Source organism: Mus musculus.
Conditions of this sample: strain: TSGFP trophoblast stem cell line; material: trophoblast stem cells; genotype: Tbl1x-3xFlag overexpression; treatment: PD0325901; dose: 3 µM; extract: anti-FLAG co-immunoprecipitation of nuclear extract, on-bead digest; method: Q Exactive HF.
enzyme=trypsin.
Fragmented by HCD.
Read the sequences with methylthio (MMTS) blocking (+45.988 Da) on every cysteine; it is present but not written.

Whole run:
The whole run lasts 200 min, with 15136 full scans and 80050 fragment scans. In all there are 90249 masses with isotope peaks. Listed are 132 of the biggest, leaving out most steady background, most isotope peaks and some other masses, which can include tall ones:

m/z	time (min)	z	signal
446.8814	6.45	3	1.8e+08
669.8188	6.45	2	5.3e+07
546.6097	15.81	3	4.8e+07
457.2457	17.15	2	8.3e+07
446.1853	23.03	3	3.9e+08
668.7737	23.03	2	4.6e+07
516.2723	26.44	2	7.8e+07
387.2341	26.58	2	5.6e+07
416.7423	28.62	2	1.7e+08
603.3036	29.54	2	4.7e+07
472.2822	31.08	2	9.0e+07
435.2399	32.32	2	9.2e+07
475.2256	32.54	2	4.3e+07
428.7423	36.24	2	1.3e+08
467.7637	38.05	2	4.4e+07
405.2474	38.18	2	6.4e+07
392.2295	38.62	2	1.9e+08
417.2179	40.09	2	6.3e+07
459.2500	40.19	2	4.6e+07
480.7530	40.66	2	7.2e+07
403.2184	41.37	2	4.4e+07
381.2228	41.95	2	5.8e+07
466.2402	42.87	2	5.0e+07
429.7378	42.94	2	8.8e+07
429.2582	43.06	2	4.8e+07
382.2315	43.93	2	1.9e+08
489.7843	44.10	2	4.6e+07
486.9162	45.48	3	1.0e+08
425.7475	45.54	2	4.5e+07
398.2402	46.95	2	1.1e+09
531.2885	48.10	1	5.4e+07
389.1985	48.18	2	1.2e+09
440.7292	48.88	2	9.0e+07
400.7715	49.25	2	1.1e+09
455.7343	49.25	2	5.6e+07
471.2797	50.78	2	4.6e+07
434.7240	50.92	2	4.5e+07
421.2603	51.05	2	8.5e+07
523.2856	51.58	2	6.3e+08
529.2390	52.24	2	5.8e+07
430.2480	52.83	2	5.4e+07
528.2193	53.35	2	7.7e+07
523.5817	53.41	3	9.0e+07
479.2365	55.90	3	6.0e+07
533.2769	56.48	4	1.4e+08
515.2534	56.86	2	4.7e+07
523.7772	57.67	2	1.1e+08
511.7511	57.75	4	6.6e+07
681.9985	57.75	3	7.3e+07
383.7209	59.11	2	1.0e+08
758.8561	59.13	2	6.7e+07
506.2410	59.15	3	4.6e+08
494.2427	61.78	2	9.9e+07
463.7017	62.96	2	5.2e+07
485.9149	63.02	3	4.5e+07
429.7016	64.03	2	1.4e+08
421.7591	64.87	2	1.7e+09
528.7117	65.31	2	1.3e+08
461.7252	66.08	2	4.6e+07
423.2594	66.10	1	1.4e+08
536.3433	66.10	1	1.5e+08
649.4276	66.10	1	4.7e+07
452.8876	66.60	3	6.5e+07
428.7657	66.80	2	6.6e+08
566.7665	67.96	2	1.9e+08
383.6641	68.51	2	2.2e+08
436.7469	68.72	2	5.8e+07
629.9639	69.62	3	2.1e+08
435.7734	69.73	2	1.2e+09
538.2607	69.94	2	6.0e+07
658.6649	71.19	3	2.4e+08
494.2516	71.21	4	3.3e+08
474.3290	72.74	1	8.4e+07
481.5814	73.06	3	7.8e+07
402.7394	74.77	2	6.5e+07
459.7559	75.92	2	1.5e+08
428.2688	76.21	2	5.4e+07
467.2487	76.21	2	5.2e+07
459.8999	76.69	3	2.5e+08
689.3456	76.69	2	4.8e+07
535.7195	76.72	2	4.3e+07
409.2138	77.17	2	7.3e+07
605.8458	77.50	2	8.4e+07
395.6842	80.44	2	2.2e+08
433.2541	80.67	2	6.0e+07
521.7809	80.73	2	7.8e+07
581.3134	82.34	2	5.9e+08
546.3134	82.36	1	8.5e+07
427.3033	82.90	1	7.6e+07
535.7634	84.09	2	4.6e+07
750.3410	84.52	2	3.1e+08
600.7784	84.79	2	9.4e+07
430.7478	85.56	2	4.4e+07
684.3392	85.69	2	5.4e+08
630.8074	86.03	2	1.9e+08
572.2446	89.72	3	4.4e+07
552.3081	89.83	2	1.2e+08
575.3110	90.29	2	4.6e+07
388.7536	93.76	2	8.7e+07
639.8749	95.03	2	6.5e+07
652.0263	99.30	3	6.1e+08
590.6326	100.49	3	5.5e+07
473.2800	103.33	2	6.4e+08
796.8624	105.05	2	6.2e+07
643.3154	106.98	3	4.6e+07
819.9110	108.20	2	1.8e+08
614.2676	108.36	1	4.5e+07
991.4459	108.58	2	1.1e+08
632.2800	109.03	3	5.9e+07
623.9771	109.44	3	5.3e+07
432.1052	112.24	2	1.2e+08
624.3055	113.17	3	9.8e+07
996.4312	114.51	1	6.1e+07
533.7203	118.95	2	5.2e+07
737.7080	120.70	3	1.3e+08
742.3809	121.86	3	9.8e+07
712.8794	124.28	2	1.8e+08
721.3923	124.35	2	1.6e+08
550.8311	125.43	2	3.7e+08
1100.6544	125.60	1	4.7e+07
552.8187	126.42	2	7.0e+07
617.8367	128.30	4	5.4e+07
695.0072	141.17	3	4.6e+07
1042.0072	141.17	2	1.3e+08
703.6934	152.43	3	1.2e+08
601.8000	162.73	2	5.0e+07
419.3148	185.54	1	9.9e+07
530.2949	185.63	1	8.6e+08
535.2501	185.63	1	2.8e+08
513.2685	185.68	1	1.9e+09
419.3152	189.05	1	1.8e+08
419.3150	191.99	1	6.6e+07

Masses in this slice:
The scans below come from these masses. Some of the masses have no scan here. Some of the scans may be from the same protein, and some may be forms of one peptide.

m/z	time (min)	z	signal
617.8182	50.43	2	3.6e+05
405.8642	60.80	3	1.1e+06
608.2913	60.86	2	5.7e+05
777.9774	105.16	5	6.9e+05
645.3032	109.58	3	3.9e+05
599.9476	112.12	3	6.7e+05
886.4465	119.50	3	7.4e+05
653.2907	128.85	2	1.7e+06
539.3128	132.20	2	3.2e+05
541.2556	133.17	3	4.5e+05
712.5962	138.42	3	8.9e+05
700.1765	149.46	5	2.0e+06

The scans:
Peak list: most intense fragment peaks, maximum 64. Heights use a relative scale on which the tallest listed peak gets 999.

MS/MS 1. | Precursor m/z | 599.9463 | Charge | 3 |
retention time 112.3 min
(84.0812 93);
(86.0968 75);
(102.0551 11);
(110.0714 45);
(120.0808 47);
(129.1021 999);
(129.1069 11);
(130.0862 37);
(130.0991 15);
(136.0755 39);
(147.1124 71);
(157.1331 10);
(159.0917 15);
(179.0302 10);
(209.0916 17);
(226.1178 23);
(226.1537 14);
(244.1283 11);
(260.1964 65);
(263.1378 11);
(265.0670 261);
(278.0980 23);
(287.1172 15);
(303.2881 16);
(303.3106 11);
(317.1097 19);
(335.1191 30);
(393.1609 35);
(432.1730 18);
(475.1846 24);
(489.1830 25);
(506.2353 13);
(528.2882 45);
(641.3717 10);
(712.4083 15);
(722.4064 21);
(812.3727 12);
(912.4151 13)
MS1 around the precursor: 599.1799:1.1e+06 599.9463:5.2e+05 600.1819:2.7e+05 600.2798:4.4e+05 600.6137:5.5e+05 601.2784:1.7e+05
Assigned peaks:
- y1 +K, 147.1124
- y2 +I, 260.1964
- y6, 722.4064
- b2 +DK, 244.1283
- b8++, 489.1830
- y1-H2O, 129.1021
- y1-NH3, 130.0862
- b2-H2O, 226.1178
- imm K-NH3, 84.0812
- imm L/I, 86.0968
- imm E, 102.0551
- imm H, 110.0714
- imm F, 120.0808
- imm Y, 136.0755
Sequence: DKFNECGHVLYADIK, probability 0.90

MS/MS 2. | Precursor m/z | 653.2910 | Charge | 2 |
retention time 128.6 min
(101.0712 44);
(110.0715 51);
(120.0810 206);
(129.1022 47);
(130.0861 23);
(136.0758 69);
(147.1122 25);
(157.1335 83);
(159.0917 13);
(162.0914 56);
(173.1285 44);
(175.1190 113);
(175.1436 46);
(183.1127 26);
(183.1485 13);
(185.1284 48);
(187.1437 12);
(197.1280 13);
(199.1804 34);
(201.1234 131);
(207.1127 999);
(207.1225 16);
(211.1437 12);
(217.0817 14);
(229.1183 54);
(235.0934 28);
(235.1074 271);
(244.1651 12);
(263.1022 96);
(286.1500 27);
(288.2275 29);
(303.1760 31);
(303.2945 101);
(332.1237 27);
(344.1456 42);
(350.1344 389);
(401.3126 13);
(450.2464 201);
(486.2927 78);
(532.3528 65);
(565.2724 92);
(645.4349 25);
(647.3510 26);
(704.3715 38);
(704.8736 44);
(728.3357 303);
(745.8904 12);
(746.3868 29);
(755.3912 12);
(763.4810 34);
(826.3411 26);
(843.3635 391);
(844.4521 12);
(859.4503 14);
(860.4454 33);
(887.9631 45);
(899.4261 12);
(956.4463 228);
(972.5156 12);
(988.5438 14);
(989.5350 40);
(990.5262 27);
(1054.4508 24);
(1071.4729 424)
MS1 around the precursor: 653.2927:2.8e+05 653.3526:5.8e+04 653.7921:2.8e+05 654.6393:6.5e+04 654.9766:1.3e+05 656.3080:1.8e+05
Assigned peaks: nothing assigned
Sequence: unknown

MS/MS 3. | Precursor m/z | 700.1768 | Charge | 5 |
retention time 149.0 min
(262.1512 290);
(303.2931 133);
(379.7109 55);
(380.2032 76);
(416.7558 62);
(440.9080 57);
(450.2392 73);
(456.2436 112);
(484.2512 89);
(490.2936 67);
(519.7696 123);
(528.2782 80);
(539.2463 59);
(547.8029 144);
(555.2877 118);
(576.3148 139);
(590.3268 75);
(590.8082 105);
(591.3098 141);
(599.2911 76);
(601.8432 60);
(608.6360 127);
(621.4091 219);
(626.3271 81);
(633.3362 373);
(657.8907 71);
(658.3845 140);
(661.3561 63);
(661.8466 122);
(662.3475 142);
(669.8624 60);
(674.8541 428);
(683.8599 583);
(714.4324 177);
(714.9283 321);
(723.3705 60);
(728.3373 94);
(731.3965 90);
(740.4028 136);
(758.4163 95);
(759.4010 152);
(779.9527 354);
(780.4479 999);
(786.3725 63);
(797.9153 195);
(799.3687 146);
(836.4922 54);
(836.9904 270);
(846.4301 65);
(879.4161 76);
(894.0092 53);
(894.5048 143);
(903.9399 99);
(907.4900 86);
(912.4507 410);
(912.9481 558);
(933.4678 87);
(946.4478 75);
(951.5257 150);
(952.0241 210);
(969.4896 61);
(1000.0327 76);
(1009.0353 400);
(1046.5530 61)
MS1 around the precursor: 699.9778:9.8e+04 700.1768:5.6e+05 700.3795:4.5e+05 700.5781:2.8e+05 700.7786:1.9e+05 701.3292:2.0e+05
Assigned peaks: nothing assigned
Sequence: not identified

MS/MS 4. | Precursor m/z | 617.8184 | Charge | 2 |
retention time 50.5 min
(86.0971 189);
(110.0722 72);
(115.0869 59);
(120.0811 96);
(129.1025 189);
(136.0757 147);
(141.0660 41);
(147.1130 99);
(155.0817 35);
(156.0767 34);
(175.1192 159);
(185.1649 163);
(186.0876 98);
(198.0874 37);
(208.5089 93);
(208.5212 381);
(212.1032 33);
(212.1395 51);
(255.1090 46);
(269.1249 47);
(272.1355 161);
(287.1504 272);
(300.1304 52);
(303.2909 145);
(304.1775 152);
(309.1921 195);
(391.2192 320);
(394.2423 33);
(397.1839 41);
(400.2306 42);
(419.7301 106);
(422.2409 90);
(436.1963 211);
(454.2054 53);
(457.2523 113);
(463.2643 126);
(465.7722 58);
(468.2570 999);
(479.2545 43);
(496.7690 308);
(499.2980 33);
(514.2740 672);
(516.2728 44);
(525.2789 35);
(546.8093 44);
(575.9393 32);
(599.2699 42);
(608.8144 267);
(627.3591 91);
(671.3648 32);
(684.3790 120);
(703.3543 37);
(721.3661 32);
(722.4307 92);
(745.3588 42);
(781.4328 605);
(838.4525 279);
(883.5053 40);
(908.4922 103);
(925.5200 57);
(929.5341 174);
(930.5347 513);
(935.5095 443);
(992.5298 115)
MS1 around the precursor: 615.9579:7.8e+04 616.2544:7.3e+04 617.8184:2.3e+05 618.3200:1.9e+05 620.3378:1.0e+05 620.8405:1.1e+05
Assigned peaks:
- y1 +R, 175.1192
- y4 +PAG, 400.2306
- y5 +G, 457.2523
- y6 +G, 514.2740
- y7 +I, 627.3591
- y8 +G, 684.3790
- y9 +P, 781.4328
- y9++, 391.2192
- y10 +G, 838.4525
- y10++, 419.7301
- y11 +P, 935.5095
- y11++, 468.2570
- y12 +G, 992.5298
- y12++, 496.7690
- y13++ +G, 525.2789
- b3 +GGA, 186.0876
- b5 +GG, 300.1304
- b6 +P, 397.1839
- b7 +G, 454.2054
- b10 +PGI, 721.3661
- b7-H2O, 436.1963
- b10-H2O, 703.3543
- a5, 272.1355
- parent-H2O++, 608.8144
- int. GP, 155.0817
- int. GGP, 212.1032
- int. GGPG, 269.1249
- int. PGPGI, 422.2409
- imm L/I, 86.0971
Sequence: GGAGGPGPGIGGPAGR, probability 0.99

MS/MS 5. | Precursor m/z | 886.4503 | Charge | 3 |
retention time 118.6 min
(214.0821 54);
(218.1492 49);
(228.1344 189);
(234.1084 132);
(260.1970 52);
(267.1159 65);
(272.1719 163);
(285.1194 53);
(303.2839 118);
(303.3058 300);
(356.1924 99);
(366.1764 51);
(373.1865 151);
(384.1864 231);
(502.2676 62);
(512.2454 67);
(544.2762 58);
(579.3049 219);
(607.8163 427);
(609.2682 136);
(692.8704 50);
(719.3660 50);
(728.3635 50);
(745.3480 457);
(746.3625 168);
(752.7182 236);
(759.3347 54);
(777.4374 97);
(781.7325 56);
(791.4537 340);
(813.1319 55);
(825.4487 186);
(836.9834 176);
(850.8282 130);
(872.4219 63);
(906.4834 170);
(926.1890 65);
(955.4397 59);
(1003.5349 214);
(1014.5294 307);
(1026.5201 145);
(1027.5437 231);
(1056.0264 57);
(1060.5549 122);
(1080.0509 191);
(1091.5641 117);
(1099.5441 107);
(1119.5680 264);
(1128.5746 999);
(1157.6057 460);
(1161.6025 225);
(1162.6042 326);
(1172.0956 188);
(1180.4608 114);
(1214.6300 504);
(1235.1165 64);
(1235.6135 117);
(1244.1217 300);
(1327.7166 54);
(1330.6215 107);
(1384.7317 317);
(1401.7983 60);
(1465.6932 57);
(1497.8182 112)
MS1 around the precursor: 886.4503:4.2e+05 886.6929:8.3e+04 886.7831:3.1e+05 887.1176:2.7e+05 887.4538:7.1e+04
Assigned peaks:
- y2 +LK, 260.1970
- y7, 791.4537
- y8 +N[Deamidated], 906.4834
- y9 +P, 1003.5349
- y9++, 502.2676
- y10 +G, 1060.5549
- y11 +P, 1157.6057
- y11++, 579.3049
- y12 +G, 1214.6300
- y12++, 607.8163
- y13 +L, 1327.7166
- y14 +G, 1384.7317
- y14++, 692.8704
- y15 +L, 1497.8182
- y21++, 1014.5294
- y22++ +M, 1080.0509
- y23++ +P, 1128.5746
- y24++ +S, 1172.0956
- y26++ +GS, 1244.1217
- b3 +AVG, 228.1344
- b15, 1330.6215
- y23-H2O++, 1119.5680
- y26-H2O++, 1235.1165
- y26-NH3++, 1235.6135
- b5-H2O, 384.1864
Sequence: AVGSSPMGSSEGLLGLGPGPN[Deamidated]GHSHLLK, probability 0.98

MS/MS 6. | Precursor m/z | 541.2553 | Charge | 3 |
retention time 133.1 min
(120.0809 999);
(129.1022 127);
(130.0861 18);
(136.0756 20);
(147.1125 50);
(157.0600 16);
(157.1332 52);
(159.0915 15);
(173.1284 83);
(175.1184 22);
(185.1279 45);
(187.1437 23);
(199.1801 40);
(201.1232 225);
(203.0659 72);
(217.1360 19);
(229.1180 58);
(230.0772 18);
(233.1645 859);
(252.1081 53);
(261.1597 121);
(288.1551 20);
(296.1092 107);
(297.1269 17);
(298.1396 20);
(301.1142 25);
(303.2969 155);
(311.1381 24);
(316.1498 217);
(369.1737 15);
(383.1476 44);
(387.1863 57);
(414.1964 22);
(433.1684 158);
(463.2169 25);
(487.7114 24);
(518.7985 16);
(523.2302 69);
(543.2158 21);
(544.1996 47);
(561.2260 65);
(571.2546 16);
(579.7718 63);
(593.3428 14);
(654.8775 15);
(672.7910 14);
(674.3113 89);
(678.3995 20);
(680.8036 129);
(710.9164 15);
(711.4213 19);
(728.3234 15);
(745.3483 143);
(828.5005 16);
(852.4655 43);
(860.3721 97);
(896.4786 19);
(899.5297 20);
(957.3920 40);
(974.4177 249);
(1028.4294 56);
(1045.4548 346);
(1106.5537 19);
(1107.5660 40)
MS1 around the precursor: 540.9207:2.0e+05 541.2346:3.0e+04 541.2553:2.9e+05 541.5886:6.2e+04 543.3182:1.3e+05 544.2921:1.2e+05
Assigned peaks:
- y1 +K, 147.1125
- y2 +C, 296.1092
- y3 +H, 433.1684
- y4 +Q, 561.2260
- y5 +L, 674.3113
- y6 +A, 745.3483
- y7 +D, 860.3721
- y8 +N, 974.4177
- y8++, 487.7114
- y9 +A, 1045.4548
- y9++, 523.2302
- y10++ +I, 579.7718
- y12++ +SD, 680.8036
- b2 +FI, 261.1597
- b4 +SD, 463.2169
- y1-H2O, 129.1022
- y1-NH3, 130.0861
- y4-H2O, 543.2158
- y4-NH3, 544.1996
- y6-NH3, 728.3234
- y8-NH3, 957.3920
- y9-NH3, 1028.4294
- y10-NH3++, 571.2546
- a2, 233.1645
- int. IA-CO, 157.1332
- int. IS-CO, 173.1284
- int. IA, 185.1279
- int. IS, 201.1232
- int. SD, 203.0659
- int. DI, 229.1180
- int. ND, 230.0772
- int. ISD-H2O, 298.1396
- int. AND, 301.1142
- int. ISD, 316.1498
- int. SDIA, 387.1863
- int. DIAN, 414.1964
- imm F, 120.0809
Sequence: FISDIANDALQHCK at M+1, probability 0.99

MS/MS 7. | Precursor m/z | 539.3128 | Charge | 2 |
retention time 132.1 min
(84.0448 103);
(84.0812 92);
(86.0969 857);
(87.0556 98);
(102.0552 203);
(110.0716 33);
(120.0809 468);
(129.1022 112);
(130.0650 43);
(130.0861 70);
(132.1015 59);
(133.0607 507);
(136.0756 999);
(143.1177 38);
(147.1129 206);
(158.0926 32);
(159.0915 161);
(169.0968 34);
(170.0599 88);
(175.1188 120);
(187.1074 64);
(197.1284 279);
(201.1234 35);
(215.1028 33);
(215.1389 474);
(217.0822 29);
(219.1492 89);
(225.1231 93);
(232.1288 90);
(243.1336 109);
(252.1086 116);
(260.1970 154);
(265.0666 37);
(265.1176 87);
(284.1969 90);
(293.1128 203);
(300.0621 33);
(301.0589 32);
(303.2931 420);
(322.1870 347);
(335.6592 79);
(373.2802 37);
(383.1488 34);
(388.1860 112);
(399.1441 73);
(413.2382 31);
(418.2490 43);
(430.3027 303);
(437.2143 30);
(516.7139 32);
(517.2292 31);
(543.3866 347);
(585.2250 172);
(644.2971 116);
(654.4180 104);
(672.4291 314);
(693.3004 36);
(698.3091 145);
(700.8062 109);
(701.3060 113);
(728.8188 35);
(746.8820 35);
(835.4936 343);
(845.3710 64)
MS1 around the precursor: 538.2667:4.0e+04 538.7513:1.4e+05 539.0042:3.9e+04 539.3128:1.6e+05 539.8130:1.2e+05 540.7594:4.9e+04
Assigned peaks:
- y1 +K, 147.1129
- y2 +L, 260.1970
- y3 +L, 373.2802
- y4 +G, 430.3027
- y5 +L, 543.3866
- y6 +E, 672.4291
- y7 +Y, 835.4936
- y7++, 418.2490
- b2 +EL, 243.1336
- y1-H2O, 129.1022
- y1-NH3, 130.0861
- y6-H2O, 654.4180
- b2-H2O, 225.1231
- b3-H2O, 388.1860
- b4-H2O, 517.2292
- a1, 102.0552
- a2, 215.1389
- int. YE-CO, 265.1176
- int. LGL, 284.1969
- int. YE, 293.1128
- int. ELGL, 413.2382
- imm E-H2O, 84.0448
- imm K-NH3, 84.0812
- imm L/I, 86.0969
- imm Y, 136.0756
Sequence: ELYELGLLK, probability 0.99

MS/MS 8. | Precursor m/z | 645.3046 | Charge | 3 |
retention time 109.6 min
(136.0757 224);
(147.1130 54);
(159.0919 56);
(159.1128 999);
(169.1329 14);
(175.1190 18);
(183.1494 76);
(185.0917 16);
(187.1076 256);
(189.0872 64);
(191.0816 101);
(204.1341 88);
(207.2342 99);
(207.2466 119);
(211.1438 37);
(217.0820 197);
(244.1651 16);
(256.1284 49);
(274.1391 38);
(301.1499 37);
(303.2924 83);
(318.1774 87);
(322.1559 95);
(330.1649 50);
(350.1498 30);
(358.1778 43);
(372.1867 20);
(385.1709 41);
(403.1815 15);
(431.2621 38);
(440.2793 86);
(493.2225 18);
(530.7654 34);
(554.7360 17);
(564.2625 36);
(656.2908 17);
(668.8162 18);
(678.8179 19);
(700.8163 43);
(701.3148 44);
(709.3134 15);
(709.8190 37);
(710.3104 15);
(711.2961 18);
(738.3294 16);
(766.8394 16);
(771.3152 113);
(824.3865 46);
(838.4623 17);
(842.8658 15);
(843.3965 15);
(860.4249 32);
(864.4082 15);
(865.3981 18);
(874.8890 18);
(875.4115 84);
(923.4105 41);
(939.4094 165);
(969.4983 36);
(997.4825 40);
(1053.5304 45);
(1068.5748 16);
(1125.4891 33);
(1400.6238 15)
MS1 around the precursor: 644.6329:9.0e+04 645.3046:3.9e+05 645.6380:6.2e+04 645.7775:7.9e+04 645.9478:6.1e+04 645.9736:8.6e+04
Assigned peaks: nothing assigned
Sequence: not identified

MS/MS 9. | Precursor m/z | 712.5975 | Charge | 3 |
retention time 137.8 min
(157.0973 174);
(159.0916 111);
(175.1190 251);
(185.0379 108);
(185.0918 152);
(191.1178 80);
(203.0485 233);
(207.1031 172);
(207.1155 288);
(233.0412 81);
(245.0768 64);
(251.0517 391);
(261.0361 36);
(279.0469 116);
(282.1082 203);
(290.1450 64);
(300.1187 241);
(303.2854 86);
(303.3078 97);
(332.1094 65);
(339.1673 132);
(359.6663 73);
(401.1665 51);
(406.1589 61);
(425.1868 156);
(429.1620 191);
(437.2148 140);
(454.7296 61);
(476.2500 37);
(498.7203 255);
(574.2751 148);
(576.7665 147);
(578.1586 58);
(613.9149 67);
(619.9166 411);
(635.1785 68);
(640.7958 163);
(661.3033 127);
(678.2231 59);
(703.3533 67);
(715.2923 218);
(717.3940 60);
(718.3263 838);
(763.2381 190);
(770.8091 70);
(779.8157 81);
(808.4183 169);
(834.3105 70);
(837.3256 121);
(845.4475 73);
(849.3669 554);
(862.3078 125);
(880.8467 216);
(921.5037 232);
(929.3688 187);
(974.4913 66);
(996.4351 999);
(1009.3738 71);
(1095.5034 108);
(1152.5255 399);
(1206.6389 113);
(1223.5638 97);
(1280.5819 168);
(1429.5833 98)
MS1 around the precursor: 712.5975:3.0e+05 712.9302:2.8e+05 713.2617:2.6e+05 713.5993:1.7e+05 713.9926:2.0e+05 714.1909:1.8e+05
Assigned peaks:
- y1 +R, 175.1190
- y2 +D, 290.1450
- y3 +F, 437.2148
- y4 +H, 574.2751
- y5 +S, 661.3033
- y6 +G, 718.3263
- y6++, 359.6663
- y7 +M, 849.3669
- y7++, 425.1868
- y8 +F, 996.4351
- y8++, 498.7203
- y9 +V, 1095.5034
- y10 +G, 1152.5255
- y10++, 576.7665
- y11 +A, 1223.5638
- y12 +G, 1280.5819
- y12++, 640.7958
- y13 +C, 1429.5833
- y13++, 715.2923
- y14++ +E, 779.8157
- y15++ +D, 837.3256
- y16++ +S, 880.8467
- y17++ +P, 929.3688
- y17+++, 619.9166
- b2 +EC, 279.0469
- b5 +PSD, 578.1586
- y14-H2O++, 770.8091
- b2-H2O, 261.0361
- a2, 251.0517
- int. GV, 157.0973
- int. PS, 185.0918
- int. DE, 245.0768
- int. PSD-H2O, 282.1082
- int. PSD, 300.1187
- int. SDE, 332.1094
- int. PSDE, 429.1620
- int. PSDECG, 635.1785
Sequence: ECPSDECGAGVFMGSHFDR, probability 0.99

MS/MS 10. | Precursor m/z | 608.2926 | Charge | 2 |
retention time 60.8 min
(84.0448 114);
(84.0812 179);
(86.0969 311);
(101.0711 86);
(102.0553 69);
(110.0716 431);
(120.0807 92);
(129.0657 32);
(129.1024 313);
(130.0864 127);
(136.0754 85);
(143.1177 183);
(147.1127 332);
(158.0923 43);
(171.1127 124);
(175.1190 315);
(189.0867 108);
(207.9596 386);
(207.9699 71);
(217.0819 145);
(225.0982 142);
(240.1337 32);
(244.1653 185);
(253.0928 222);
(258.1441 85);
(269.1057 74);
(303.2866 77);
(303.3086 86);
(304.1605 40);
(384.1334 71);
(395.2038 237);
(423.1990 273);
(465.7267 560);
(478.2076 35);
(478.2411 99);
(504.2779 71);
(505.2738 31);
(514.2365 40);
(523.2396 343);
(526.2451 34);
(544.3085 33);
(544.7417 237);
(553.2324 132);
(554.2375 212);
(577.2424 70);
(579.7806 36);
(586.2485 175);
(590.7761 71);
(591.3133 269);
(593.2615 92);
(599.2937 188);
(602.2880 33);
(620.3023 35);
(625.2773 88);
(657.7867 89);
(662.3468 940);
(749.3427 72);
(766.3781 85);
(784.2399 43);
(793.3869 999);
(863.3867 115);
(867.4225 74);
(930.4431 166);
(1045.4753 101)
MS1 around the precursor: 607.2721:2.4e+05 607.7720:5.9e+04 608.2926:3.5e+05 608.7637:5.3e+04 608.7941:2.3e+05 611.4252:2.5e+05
Assigned peaks:
- y1 +R, 175.1190
- y2 +E, 304.1605
- y4 +SI, 504.2779
- y5 +S, 591.3133
- y6 +A, 662.3468
- y7 +M, 793.3869
- y8 +H, 930.4431
- y8++, 465.7267
- y9 +D, 1045.4753
- y9++, 523.2396
- y10++ +L, 579.7806
- b2 +GL, 171.1127
- b4 +DH, 423.1990
- b5 +M, 554.2375
- b6 +A, 625.2773
- y1-NH3, 158.0923
- y9-H2O++, 514.2365
- a2, 143.1177
- a3, 258.1441
- a4, 395.2038
- a5, 526.2451
- parent-H2O++, 599.2937
- int. DH-CO, 225.0982
- int. DH, 253.0928
- int. HM, 269.1057
- int. DHM, 384.1334
- imm E-H2O, 84.0448
- imm L/I, 86.0969
- imm E, 102.0553
- imm H, 110.0716
Sequence: GLDHMASSIER, probability 0.99

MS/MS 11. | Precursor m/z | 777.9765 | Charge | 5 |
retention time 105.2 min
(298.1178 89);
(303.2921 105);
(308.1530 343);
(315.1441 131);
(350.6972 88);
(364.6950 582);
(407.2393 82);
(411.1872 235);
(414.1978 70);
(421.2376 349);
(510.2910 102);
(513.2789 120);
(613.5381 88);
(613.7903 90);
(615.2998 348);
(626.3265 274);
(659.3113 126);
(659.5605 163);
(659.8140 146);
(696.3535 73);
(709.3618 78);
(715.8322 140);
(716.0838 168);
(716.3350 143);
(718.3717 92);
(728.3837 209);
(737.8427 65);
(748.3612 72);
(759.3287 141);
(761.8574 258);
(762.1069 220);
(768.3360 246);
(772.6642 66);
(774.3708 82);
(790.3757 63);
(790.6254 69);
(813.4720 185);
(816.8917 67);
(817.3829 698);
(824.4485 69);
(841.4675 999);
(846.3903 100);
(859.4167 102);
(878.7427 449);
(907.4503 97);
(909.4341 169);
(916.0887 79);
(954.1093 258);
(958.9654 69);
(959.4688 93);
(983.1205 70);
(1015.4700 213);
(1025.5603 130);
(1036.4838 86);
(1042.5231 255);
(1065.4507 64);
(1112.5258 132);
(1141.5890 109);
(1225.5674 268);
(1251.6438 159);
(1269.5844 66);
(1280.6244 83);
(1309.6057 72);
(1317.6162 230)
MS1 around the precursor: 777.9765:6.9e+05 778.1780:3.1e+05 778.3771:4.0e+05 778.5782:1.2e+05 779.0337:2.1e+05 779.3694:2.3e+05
Assigned peaks:
- y4, 510.2910
- y6 +AD, 696.3535
- y7 +Y, 859.4167
- y12, 1280.6244
- y14++ +SQ, 748.3612
- y15++ +H, 816.8917
- y17++ +GQ, 909.4341
- y18++ +V, 958.9654
- y21++ +GSY, 1112.5258
- y23++ +PE, 1225.5674
- y23+++, 817.3829
- y24+++ +S, 846.3903
- y25++ +P, 1317.6162
- y25+++, 878.7427
- y27+++ +PE, 954.1093
- y28+++ +S, 983.1205
- y29+++ +P, 1015.4700
- b5, 615.2998
- b5++, 308.1530
- b6 +L, 728.3837
- b6++, 364.6950
- b7 +L, 841.4675
- b7++, 421.2376
- b9 +PS, 1025.5603
- b9++, 513.2789
- b11 +PE, 1251.6438
- b11++, 626.3265
- b13++ +PS, 718.3717
- b13-H2O++, 709.3618
- a7, 813.4720
- parent-NH3^5, 774.3708
- int. PSPE, 411.1872
- y18++ 13C, 959.4688
Sequence: RSFSHLLPSPEPSPEGSYVGQHSQGLGGHYADSYLK at M+1, probability 0.90

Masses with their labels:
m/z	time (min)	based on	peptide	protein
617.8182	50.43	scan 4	GGAGGPGPGIGGPAGR	Cnot11
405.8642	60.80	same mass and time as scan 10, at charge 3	GLDHMASSIER	Hnrnpm
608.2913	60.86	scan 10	GLDHMASSIER	Hnrnpm
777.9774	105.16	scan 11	RSFSHLLPSPEPSPEGSYVGQHSQGLGGHYADSYLK at M+1	Raver1
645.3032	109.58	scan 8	unknown	-
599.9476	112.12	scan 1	DKFNECGHVLYADIK	Hnrnpm
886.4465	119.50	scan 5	AVGSSPMGSSEGLLGLGPGPN[Deamidated]GHSHLLK	Raver1
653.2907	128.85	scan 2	unknown	-
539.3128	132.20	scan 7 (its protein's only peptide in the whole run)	ELYELGLLK	Qpct (rests on one peptide)
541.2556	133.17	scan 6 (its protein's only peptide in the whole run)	FISDIANDALQHCK at M+1	Taf10 (rests on one peptide)
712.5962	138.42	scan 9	ECPSDECGAGVFMGSHFDR	Rps27a
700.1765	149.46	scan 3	unknown	-

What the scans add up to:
- Scans 1 and 10: 2 peptides of Heterogeneous nuclear ribonucleoprotein M (Hnrnpm, Q9D0E1). These scans cover residues 460-470 and 670-684 of its 729 residues.
- Scans 5 and 11: 2 peptides of Ribonucleoprotein PTB-binding 1 (Raver1, Q9CW46). These scans cover residues 673-700 and 708-743 of its 748 residues.